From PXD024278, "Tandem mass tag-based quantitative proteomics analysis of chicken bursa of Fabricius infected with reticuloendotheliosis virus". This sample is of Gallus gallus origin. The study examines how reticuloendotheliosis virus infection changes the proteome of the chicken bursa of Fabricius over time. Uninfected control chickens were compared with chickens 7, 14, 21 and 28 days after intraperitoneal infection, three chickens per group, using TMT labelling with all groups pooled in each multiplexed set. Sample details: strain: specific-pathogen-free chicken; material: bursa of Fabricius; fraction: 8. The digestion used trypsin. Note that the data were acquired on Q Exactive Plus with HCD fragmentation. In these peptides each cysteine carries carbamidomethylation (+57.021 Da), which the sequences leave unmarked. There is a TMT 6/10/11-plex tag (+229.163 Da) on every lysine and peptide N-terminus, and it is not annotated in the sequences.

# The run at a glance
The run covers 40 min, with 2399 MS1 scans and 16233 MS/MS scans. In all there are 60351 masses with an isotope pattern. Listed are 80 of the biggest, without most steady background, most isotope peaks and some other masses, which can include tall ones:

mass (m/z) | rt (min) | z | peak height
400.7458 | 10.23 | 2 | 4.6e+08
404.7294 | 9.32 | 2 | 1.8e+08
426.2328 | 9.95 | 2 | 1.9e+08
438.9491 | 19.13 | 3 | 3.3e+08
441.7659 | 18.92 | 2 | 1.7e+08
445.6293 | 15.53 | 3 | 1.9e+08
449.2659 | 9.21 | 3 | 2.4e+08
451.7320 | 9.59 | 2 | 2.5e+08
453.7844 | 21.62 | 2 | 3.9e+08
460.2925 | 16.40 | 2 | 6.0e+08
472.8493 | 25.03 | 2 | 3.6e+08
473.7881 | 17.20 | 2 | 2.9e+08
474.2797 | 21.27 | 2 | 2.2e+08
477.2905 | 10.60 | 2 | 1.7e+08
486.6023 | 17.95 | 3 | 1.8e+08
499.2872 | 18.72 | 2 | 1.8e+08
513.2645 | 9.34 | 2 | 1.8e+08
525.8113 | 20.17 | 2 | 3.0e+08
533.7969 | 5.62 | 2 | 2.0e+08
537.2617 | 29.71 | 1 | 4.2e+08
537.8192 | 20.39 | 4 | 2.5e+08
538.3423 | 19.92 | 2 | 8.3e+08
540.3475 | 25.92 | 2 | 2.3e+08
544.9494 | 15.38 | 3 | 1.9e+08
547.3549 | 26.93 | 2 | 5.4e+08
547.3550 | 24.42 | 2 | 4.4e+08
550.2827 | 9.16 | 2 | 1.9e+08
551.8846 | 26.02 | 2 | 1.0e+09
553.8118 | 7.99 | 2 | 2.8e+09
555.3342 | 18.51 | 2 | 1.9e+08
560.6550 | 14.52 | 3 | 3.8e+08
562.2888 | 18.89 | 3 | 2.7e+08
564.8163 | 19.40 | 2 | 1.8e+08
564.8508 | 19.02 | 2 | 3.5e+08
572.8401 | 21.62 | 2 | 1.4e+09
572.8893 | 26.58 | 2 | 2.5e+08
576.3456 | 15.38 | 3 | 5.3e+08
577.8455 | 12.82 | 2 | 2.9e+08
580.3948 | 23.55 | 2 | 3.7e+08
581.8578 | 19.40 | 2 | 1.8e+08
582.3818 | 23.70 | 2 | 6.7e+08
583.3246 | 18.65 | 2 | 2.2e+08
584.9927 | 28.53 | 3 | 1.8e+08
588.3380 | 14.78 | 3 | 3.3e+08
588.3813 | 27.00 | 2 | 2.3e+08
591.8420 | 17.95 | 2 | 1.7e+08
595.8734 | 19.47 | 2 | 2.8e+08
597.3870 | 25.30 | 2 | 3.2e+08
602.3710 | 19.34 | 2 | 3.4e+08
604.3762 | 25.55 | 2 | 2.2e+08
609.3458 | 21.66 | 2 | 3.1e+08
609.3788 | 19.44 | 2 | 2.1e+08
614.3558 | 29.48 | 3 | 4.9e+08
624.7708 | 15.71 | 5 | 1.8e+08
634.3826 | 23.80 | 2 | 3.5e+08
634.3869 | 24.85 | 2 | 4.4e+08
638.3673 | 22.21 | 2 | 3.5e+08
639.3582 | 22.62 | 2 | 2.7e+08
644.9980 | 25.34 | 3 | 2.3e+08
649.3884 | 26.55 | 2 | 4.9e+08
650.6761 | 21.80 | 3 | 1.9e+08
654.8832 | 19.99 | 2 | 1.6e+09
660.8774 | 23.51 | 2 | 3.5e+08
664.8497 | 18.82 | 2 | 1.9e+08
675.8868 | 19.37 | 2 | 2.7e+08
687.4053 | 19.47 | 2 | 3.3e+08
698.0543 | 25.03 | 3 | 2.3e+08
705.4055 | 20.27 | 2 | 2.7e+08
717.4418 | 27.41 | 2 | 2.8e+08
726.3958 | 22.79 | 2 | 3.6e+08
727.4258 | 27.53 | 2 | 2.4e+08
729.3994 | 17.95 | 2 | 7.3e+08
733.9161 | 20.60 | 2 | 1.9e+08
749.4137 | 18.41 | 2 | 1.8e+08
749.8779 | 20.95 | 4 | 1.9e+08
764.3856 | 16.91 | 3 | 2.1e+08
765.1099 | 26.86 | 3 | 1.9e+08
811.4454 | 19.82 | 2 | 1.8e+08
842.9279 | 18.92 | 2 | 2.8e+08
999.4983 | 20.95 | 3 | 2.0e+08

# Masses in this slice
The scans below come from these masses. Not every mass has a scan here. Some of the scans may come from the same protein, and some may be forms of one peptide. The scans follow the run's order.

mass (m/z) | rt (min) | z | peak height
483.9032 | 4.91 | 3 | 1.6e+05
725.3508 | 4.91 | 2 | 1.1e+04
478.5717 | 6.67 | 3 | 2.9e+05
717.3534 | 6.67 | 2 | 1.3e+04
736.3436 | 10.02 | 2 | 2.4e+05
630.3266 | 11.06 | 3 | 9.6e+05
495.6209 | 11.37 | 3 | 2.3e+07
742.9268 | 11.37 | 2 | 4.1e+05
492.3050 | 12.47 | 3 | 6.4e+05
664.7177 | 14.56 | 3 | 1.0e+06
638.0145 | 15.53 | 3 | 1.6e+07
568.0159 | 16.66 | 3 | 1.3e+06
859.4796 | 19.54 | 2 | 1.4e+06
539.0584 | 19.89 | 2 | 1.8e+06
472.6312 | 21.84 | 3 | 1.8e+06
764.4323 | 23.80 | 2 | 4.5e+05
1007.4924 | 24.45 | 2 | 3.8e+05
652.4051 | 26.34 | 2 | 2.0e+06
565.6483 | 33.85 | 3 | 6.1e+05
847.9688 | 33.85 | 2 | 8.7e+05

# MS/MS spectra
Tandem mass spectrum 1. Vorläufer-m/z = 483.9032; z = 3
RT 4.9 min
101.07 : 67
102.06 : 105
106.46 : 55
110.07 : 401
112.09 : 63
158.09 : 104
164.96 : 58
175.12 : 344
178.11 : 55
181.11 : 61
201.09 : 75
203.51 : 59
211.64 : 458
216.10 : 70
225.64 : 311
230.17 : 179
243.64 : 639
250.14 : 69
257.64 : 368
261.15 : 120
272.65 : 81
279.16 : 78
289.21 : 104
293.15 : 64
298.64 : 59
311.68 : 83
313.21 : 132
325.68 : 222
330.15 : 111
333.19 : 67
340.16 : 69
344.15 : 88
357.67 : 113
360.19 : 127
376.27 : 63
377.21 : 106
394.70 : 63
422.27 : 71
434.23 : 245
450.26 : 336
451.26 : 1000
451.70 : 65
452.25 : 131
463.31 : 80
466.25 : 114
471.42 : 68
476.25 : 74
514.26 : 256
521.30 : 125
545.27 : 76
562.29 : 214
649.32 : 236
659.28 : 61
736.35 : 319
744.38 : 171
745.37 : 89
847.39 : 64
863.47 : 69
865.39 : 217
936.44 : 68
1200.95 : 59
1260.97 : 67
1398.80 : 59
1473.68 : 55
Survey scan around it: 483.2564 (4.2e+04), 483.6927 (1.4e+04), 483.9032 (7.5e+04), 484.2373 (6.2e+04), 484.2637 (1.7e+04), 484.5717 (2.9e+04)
Assignment: M[Oxidation]HAESSQTSAR [99%]
What each peak is: imm(H) (110.07), b2++ (257.64), y1 (175.12), b2-CH4SO (450.26), y7 (736.35), b2 (514.26), y4 (434.23), y6 (649.32), y8 (865.39), y5 (562.29), whole tag (230.17), b3-CH4SO (521.30), b4++ (357.67), b1 (377.21), imm(E) (102.06), y1-NH3 (158.09), y5-H2O++ (272.65), y5-NH3 (545.27), y9 (936.44), y3 (333.19), imm(Q) (101.07), y8-H2O (847.39), b3++ (293.15), imm(R-NH3) (112.09)

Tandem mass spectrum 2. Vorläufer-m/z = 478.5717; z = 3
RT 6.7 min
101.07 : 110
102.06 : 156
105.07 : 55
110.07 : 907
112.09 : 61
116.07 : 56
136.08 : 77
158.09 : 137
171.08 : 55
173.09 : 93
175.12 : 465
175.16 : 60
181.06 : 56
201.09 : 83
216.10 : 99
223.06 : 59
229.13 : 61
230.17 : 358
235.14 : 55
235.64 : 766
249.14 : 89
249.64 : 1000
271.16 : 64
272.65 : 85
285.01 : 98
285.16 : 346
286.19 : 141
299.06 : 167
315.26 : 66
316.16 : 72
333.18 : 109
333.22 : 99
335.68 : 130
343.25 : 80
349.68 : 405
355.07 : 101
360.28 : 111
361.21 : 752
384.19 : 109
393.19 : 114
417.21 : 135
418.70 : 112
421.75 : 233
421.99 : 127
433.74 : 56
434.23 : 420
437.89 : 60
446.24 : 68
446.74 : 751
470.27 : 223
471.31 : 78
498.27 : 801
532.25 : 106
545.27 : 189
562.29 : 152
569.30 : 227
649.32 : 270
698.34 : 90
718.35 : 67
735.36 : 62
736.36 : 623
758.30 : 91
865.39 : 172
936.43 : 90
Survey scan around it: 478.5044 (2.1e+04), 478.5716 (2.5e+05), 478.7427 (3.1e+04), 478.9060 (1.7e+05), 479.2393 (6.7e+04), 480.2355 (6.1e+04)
Compared with scan 1, this peptide measures about 15.99 Da lighter. The peaks in common include scan 1's y1, y3, y4, y5, y6, y7, y8 and y9. Moved by the same mass, divided by the ion's charge: that scan's b1 to 361.21, b2 to 498.27, b2++ to 249.64, b3++ to 285.16, b4++ to 349.68.
Assignment: MHAESSQTSAR [99%]
What each peak is: b2++ (249.64), imm(H) (110.07), b2 (498.27), b1 (361.21), y7 (736.36), y1 (175.12), y4 (434.23), b4++ (349.68), whole tag (230.17), b3++ (285.16), y6 (649.32), b3 (569.30), a2 (470.27), y5-NH3 (545.27), y8 (865.39), imm(E) (102.06), y5 (562.29), y1-NH3 (158.09), b5++ (393.19), imm(Q) (101.07), y3 (333.18), b5-H2O++ (384.19), int. SQ (216.10), int. AE-CO (173.09), y9 (936.43), b4 (698.34), y5-H2O++ (272.65), int. AE (201.09), y3-NH3 (316.16), imm(R-NH3) (112.09), y2-NH3 (229.13)

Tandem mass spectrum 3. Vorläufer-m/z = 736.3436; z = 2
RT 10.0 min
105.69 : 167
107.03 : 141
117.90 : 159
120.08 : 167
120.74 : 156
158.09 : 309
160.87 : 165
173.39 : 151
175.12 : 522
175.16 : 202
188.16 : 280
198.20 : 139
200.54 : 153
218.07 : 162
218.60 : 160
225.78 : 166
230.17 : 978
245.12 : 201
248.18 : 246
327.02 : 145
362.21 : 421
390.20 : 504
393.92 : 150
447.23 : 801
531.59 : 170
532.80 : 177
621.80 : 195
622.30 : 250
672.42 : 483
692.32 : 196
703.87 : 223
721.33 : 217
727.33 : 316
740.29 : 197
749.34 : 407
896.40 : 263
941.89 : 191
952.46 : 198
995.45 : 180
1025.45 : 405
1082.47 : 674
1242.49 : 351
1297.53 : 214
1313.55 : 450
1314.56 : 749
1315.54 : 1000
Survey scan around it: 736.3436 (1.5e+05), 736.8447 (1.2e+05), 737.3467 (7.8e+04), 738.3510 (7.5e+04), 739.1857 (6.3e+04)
Assignment: CSGASGFEGQSR [95%]
What each peak is: whole tag (230.17), y4 (447.23), b9 (1082.47), y1 (175.12), b1 (390.20), a1 (362.21), b6 (749.34), b8 (1025.45), precursor-H2O++ (727.33), y1-NH3 (158.09), b7 (896.40), y2-NH3 (245.12), b5 (692.32), y10 (995.45), imm(F) (120.08)

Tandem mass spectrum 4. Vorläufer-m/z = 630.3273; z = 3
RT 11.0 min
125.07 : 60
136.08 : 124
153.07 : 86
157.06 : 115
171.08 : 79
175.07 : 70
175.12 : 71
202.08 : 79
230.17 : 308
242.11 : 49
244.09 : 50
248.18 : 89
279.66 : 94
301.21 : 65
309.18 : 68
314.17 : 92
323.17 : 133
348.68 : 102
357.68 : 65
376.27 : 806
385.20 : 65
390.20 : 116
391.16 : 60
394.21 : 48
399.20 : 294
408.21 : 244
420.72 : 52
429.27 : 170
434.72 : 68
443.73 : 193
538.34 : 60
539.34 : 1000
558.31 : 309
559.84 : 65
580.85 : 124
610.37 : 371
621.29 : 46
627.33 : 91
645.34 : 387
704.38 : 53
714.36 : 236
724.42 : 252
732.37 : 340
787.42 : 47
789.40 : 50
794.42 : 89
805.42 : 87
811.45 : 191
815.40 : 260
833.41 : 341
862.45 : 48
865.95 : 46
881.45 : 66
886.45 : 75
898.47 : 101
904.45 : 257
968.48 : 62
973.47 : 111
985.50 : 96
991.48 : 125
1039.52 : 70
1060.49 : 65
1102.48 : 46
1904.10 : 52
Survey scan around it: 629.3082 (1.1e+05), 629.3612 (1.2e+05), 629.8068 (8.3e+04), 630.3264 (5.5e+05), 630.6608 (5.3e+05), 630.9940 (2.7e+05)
Assignment: AQESSTASSSNAYK [99%]
What each peak is: y2 (539.34), y1 (376.27), b4 (645.34), y3 (610.37), b6 (833.41), b5 (732.37), b3 (558.31), whole tag (230.17), b6-H2O (815.40), b7 (904.45), y4 (724.42), b5-H2O (714.36), y5 (811.45), b2 (429.27), b8 (991.48), imm(Y) (136.08), int. SS-H2O (157.06), b8-H2O (973.47), y6 (898.47), y7 (985.50), b4-H2O (627.33), y5-NH3 (794.42), a6 (805.42), int. SN (202.08), b7-H2O (886.45), int. SS (175.07), y8-NH3 (1039.52), y6-NH3 (881.45), b9-H2O (1060.49), b1 (301.21), y7-NH3 (968.48)

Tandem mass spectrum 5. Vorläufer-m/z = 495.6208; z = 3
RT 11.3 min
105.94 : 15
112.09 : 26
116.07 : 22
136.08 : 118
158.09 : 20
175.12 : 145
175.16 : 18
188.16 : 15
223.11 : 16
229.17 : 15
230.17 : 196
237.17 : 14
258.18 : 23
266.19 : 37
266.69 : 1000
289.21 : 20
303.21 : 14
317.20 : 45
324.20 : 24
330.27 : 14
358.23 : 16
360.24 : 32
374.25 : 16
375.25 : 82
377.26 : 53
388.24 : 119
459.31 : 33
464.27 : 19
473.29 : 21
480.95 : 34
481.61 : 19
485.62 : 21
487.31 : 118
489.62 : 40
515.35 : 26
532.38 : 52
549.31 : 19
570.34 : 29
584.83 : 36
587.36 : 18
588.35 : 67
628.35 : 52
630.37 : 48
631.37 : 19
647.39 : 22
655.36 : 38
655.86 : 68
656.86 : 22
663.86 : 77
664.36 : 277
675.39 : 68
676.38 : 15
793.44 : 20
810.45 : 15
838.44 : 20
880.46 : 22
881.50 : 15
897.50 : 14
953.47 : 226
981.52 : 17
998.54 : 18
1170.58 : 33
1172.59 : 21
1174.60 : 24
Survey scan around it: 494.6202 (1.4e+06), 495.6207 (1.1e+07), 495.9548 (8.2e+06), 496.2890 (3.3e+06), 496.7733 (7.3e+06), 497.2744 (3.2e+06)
Assignment: SAVTSYDKR [99%]
What each peak is: y2++ (266.69), b7 (953.47), whole tag (230.17), y1 (175.12), b2 (388.24), imm(Y) (136.08), b3 (487.31), b5 (675.39), b4 (588.35), y2 (532.38), y3-NH3 (630.37), b1 (317.20), precursor-H2O+++ (489.62), y8++ (584.83), a3 (459.31), a2 (360.24), b4-H2O (570.34), imm(R-NH3) (112.09), y2-NH3 (515.35), y3++ (324.20), y2-NH3++ (258.18), y3 (647.39), y5-NH3 (880.46), int. DK (473.29), a1 (289.21), y4-NH3 (793.44), b6 (838.44), y1-NH3 (158.09), y7++ (549.31), y6 (998.54), y6-NH3 (981.52), a6 (810.45), y5 (897.50)

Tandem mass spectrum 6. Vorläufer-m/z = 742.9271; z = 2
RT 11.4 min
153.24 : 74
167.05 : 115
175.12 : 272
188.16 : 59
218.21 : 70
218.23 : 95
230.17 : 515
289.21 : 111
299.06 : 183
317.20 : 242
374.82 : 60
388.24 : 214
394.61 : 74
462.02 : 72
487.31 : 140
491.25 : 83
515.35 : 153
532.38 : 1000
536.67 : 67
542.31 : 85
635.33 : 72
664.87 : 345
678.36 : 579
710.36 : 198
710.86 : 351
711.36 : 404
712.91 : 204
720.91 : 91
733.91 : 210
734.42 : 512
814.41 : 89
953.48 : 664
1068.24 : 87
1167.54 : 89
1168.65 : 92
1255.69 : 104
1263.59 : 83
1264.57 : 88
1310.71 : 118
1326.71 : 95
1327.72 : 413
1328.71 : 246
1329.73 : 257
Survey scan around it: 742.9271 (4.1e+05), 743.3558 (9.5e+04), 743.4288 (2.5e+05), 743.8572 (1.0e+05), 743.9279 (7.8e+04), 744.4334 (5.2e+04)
The same neutral mass as scan 5, in a different charge state and at about the same time. Recurring here: that scan's b1, b2, b3, b7, y1 and y2.
Assignment: SAVTSYDKR [98%]
What each peak is: y2 (532.38), b7 (953.48), whole tag (230.17), precursor-NH3++ (734.42), y1 (175.12), b1 (317.20), b2 (388.24), precursor-H2O++ (733.91), y2-NH3 (515.35), b3 (487.31), a1 (289.21), y8 (1168.65)

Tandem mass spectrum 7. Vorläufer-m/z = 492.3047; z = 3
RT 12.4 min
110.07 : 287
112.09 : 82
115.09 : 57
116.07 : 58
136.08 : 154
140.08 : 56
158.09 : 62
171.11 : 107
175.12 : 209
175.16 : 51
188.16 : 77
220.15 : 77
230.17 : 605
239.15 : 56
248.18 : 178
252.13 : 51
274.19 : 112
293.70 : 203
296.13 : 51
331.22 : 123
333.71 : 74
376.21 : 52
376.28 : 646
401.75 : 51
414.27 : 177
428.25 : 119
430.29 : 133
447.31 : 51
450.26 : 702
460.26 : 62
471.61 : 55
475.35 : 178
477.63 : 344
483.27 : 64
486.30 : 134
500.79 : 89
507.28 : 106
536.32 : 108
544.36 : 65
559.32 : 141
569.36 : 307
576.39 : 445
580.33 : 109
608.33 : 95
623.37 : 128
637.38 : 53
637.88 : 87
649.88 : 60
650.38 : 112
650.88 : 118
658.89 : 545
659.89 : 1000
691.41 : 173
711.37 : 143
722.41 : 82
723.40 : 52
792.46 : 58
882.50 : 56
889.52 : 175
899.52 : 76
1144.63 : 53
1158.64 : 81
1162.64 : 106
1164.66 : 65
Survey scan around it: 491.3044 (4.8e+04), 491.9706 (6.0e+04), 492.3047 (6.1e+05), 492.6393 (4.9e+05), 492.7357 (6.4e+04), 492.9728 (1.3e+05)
Assignment: TVRPTDTVK [99%]
What each peak is: b6++ (450.26), y1 (376.28), whole tag (230.17), y3 (576.39), b3-NH3 (569.36), b3++ (293.70), y2 (475.35), y6 (889.52), y4 (691.41), precursor-H2O+++ (486.30), b2 (430.29), b1 (331.22), b7++ (500.79), imm(R-NH3) (112.09), b6 (899.52), b4-NH3++ (333.71), y5 (792.46)

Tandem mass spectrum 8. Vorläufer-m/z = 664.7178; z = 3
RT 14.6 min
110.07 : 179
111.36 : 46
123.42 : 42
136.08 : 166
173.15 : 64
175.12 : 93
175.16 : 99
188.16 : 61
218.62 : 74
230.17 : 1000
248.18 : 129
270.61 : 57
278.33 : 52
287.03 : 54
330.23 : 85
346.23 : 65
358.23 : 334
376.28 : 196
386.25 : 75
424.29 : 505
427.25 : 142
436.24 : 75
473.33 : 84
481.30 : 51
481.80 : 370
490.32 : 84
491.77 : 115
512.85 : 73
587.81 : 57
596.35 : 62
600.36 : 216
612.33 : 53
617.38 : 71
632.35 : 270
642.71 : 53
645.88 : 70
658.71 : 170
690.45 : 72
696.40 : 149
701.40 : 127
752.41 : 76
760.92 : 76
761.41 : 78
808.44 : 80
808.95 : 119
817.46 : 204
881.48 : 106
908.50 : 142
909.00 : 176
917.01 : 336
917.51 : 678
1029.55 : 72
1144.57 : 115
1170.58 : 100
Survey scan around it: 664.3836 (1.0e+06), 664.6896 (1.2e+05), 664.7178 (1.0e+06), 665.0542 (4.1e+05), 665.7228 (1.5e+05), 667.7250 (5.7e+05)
Assignment: no reliable match

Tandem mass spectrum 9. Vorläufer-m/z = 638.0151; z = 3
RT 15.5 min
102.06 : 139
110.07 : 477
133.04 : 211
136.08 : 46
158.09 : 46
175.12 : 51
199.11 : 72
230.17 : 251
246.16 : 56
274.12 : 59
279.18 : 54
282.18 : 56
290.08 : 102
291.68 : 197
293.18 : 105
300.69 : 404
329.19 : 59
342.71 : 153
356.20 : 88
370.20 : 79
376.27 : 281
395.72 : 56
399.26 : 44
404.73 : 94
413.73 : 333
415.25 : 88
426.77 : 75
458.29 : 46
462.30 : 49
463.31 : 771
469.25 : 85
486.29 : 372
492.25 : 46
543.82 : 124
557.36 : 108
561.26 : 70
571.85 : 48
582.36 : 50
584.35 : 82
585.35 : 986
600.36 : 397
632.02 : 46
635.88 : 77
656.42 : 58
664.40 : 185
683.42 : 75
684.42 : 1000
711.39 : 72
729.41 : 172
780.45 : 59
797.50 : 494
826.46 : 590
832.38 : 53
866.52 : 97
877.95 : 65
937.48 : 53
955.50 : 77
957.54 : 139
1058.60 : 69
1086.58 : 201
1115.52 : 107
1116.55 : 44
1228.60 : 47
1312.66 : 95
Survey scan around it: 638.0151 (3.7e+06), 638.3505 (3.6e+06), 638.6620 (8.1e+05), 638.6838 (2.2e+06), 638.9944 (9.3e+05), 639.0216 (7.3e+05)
Assignment: GQAVVICEPEHSK [99%]
What each peak is: b5 (684.42), b4 (585.35), y2 (463.31), y5 (826.46), b6 (797.50), imm(H) (110.07), y3++ (300.69), y3 (600.36), b3 (486.29), y5++ (413.73), y1 (376.27), whole tag (230.17), imm(C(cam)) (133.04), b8 (1086.58), y3-H2O++ (291.68), y4 (729.41), imm(E) (102.06), b7 (957.54), a4 (557.36), y7 (1115.52), int. CE (290.08), b10 (1312.66), y5-H2O++ (404.73), y4-H2O++ (356.20), b2 (415.25), y6-H2O++ (469.25), y6 (955.50), y4-H2O (711.39), int. IC (274.12), a5 (656.42), y6-H2O (937.48), y3-H2O (582.36), y8 (1228.60), precursor-H2O+++ (632.02), a3 (458.29)

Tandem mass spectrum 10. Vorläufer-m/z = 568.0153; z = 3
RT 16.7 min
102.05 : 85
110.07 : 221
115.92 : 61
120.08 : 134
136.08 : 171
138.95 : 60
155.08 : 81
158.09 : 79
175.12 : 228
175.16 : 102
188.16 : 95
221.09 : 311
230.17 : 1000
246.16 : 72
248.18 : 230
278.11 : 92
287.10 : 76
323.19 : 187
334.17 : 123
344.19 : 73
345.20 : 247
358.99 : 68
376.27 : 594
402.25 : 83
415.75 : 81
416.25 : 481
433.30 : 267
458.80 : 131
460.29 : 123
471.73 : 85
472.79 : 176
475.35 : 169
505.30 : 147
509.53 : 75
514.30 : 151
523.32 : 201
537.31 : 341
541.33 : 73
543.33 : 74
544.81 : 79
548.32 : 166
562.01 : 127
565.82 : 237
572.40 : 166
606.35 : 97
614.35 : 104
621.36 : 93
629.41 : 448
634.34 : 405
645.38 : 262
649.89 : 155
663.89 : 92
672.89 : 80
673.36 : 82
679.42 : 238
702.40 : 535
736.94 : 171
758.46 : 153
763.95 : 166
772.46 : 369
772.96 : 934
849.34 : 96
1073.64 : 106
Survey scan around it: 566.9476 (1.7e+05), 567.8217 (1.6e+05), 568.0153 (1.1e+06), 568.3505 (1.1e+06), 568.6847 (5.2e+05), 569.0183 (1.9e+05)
Assignment: DKELEGPVK [99%]
What each peak is: whole tag (230.17), y1 (376.27), b3++ (416.25), y4 (629.41), b5++ (537.31), b1 (345.20), y8++ (679.42), b6++ (565.82), b4++ (472.79), y2 (475.35), y3 (572.40), y5 (758.46), precursor-H2O+++ (562.01), b5 (1073.64), b7++ (614.35), b8++ (663.89), imm(E) (102.05)

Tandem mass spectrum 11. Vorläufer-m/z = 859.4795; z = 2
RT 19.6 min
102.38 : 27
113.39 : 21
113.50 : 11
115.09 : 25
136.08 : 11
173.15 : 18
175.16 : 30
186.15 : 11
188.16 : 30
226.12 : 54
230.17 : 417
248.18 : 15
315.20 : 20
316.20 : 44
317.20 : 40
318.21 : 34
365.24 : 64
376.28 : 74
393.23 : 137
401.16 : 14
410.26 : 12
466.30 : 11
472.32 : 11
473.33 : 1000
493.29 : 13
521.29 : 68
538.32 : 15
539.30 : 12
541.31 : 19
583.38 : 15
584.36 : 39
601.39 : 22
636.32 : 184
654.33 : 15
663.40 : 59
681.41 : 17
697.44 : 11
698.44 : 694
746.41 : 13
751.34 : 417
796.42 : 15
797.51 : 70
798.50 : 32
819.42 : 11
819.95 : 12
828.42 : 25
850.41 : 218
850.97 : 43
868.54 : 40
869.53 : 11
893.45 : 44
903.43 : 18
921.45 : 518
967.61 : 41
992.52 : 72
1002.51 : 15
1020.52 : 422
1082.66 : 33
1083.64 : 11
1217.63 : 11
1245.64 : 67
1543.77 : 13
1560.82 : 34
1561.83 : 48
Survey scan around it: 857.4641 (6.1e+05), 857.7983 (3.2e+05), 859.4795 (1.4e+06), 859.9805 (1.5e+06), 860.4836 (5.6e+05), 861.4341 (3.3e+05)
Assignment: YQDDVAVPQPK [99%]
What each peak is: y2 (473.33), y4 (698.44), b6 (921.45), b7 (1020.52), whole tag (230.17), b4 (751.34), b5 (850.41), b3 (636.32), b1 (393.23), y1 (376.28), a7 (992.52), y5 (797.51), b2 (521.29), b9 (1245.64), a1 (365.24), int. PQ (226.12), a6 (893.45), precursor-NH3++ (850.97), y7 (967.61), y6 (868.54), y3-NH3 (584.36), y3 (601.39), b6-H2O (903.43), y4-NH3 (681.41), y3-H2O (583.38), b7-H2O (1002.51), int. DDVA (401.16), a2 (493.29), imm(Y) (136.08), a9 (1217.63)

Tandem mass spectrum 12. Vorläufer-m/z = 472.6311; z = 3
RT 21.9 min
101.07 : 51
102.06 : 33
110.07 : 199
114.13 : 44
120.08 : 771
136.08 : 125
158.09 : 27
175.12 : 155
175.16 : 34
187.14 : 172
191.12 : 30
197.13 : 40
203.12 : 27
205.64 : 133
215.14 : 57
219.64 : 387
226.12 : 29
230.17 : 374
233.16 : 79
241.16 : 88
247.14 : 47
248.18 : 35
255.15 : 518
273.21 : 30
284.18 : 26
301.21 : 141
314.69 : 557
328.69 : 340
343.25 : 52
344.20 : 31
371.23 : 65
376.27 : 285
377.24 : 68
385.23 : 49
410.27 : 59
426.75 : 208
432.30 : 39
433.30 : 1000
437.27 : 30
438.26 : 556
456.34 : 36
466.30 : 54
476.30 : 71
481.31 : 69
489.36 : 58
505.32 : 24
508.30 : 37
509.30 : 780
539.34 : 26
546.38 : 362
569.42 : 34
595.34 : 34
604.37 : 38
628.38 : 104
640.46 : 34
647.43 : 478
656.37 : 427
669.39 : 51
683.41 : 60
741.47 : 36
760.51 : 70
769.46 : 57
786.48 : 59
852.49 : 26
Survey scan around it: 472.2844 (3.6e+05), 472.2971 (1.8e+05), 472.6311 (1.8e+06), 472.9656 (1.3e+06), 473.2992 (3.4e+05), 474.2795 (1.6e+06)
Assignment: AHAFITLGK [99%]
What each peak is: y2 (433.30), b3 (509.30), imm(F) (120.08), b2 (438.26), b3++ (255.15), y4 (647.43), b4 (656.37), b2++ (219.64), whole tag (230.17), y3 (546.38), b4++ (328.69), y1 (376.27), b6-H2O++ (426.75), imm(H) (110.07), int. IT-CO (187.14), b1 (301.21), a4 (628.38), y5 (760.51), a3 (481.31), a2 (410.27), int. IT (215.14), b5 (769.46), b5++ (385.23), int. IT-H2O (197.13), a1 (273.21), b6-H2O (852.49)

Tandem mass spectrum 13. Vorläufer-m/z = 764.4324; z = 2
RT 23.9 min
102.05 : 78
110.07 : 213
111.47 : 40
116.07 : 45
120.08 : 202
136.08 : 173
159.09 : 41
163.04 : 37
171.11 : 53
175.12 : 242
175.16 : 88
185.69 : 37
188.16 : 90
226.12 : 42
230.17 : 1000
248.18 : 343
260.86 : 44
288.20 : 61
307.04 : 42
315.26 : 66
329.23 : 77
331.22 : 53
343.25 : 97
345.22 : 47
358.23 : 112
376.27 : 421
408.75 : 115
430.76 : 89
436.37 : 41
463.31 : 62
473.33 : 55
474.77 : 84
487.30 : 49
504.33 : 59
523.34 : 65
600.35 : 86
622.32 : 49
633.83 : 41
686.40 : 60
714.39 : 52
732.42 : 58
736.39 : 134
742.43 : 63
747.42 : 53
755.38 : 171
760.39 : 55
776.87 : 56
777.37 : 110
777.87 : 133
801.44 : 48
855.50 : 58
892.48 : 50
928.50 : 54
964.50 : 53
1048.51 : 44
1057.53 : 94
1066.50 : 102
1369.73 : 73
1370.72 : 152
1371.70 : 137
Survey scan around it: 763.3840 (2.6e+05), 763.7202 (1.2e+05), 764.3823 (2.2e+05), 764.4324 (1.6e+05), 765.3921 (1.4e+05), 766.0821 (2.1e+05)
Assignment: QLENYFQK [85%]; something unlisted [15%]
What each peak is: whole tag (230.17), y1 (376.27), imm(F) (120.08), imm(Y) (136.08), b1 (358.23), b3 (600.35), imm(E) (102.05), y2 (504.33), y5 (928.50), y2-NH3 (487.30)

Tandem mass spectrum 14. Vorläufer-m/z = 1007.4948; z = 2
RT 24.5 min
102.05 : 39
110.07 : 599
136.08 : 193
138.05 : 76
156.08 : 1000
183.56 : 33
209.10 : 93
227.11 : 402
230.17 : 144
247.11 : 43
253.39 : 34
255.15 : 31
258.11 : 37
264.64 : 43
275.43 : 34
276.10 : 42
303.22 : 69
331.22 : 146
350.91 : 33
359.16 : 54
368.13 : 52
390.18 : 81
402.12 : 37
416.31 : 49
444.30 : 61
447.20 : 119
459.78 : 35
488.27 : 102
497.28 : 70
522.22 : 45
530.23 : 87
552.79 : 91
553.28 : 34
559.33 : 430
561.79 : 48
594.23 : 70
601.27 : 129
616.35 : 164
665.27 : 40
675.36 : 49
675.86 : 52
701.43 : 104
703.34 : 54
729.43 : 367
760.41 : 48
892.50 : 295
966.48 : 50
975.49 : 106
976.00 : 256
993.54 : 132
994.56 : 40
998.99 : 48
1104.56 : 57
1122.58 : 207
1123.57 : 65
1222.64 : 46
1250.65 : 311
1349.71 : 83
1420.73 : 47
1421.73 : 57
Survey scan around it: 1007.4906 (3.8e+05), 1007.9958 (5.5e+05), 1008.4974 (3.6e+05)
Assignment: TLDGIYTEQVAM[Oxidation]GYAH [99%]
What each peak is: y1 (156.08), imm(H) (110.07), b3 (559.33), y2 (227.11), b5 (729.43), b9 (1250.65), b6 (892.50), b8 (1122.58), imm(Y) (136.08), b4 (616.35), b1 (331.22), whole tag (230.17), b7 (993.54), y6-CH4SO (601.27), y4 (447.20), precursor-CH4SO++ (975.49), a5 (701.43), y2-H2O (209.10), y5-CH4SO (530.23), b10 (1349.71), y3 (390.18), y5 (594.23), a1 (303.22), b2 (444.30), int. TEQ (359.16), int. M[Oxidation]GY (368.13), a2 (416.31), precursor-NH3++ (998.99), int. YTEQ (522.22), int. AM[Oxidation]G (276.10), y6 (665.27), imm(E) (102.05), int. EQ (258.11)

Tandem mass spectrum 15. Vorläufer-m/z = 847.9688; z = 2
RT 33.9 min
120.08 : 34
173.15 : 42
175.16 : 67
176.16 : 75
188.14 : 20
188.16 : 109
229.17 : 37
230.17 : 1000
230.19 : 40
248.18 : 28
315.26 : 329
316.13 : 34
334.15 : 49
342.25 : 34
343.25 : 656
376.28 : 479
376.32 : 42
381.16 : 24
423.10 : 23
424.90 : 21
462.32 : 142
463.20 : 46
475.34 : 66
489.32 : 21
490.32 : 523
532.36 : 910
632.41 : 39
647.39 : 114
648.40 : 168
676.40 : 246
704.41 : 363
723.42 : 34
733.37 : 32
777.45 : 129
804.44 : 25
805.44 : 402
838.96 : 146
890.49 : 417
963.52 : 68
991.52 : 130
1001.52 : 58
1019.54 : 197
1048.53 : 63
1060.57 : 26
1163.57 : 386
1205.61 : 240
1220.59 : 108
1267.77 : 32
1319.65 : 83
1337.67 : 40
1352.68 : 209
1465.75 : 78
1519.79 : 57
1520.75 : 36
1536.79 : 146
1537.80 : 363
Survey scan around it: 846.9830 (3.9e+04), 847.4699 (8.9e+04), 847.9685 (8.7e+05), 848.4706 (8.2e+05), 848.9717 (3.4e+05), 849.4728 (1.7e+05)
Assignment: LFWEWGDGVK [99%]
What each peak is: whole tag (230.17), y3 (532.36), b1 (343.25), b2 (490.32), y1 (376.28), y6 (890.49), b4 (805.44), b7 (1163.57), y5 (704.41), a1 (315.26), b3 (676.40), y8 (1205.61), y9 (1352.68), y7 (1019.54), a3 (648.40), precursor-H2O++ (838.96), a2 (462.32), b5 (991.52), a4 (777.45), y4 (647.39), b8 (1220.59), b9 (1319.65), a5 (963.52), y2 (475.34), y7-H2O (1001.52), int. FW (334.15), int. FWE (463.20), int. WE (316.13), imm(F) (120.08)

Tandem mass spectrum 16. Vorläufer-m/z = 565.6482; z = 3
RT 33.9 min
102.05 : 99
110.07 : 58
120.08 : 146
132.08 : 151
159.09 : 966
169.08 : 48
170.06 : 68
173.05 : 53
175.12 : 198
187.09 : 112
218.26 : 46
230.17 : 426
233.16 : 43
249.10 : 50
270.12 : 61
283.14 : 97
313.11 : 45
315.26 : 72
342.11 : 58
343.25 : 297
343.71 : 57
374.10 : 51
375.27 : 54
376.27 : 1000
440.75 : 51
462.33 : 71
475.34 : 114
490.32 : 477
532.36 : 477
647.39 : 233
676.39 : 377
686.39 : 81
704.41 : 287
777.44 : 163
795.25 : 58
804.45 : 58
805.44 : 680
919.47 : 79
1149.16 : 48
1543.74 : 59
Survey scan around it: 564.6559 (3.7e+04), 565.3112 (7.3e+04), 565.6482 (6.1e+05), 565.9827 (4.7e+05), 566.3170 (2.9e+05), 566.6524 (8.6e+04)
Same neutral mass as scan 15, in a different charge state and at about the same time. Recurring here: that scan's b2, b3, b4, y1, y2, y3, y4 and y5.
Assignment: LFWEWGDGVK [99%]
What each peak is: y1 (376.27), imm(W) (159.09), b4 (805.44), b2 (490.32), y3 (532.36), whole tag (230.17), b3 (676.39), b1 (343.25), y5 (704.41), y4 (647.39), a4 (777.44), imm(F) (120.08), y2 (475.34), imm(E) (102.05), y5-H2O (686.39), a1 (315.26), a2 (462.33), y5-H2O++ (343.71), int. GD (173.05)

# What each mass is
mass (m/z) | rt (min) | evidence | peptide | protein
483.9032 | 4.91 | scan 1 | M[Oxidation]HAESSQTSAR | NCAPD3
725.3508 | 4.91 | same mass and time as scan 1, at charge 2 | M[Oxidation]HAESSQTSAR | NCAPD3
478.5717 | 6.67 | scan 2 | MHAESSQTSAR | NCAPD3
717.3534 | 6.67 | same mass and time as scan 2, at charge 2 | MHAESSQTSAR | NCAPD3
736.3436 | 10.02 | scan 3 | CSGASGFEGQSR | KMT5B
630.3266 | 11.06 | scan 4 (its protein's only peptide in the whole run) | AQESSTASSSNAYK | TRIP4 (rests on one peptide)
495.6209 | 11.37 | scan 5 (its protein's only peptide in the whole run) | SAVTSYDKR | cldn3 (rests on one peptide)
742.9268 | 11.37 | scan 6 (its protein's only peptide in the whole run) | SAVTSYDKR | cldn3 (rests on one peptide)
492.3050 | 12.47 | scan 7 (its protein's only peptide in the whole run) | TVRPTDTVK | OASL (rests on one peptide)
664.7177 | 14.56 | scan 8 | no label | -
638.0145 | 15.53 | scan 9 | GQAVVICEPEHSK | RCC2
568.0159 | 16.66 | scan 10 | DKELEGPVK | KMT5B
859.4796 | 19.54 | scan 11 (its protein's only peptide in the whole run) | YQDDVAVPQPK | TJP2 (rests on one peptide)
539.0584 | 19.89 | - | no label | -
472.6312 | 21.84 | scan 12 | AHAFITLGK | NCAPD3
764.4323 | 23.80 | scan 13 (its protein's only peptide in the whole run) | QLENYFQK | ADAM13 (rests on one peptide)
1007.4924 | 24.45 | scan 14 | TLDGIYTEQVAM[Oxidation]GYAH | RCC2
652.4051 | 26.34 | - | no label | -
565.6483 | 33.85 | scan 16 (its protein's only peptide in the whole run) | LFWEWGDGVK | CMTR1 (rests on one peptide)
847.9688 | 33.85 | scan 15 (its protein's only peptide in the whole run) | LFWEWGDGVK | CMTR1 (rests on one peptide)

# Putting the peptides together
- Scans 1, 2 and 12: 2 peptides of Condensin-2 complex subunit D3 (NCAPD3, A0A8V1A9M5). These scans cover residues 173-183 and 927-935 of its 1498 residues.
- Scans 3 and 10: 2 peptides of [histone H4]-N-methyl-L-lysine20 N-methyltransferase KMT5B (KMT5B, A0A8V0ZYQ2). These scans cover residues 54-65 and 470-478 of its 858 residues.
- Scans 9 and 14: 2 peptides of Regulator of chromosome condensation 2 (RCC2, A0A8V0ZE79). These scans cover residues 80-92 and 480-495 of its 522 residues.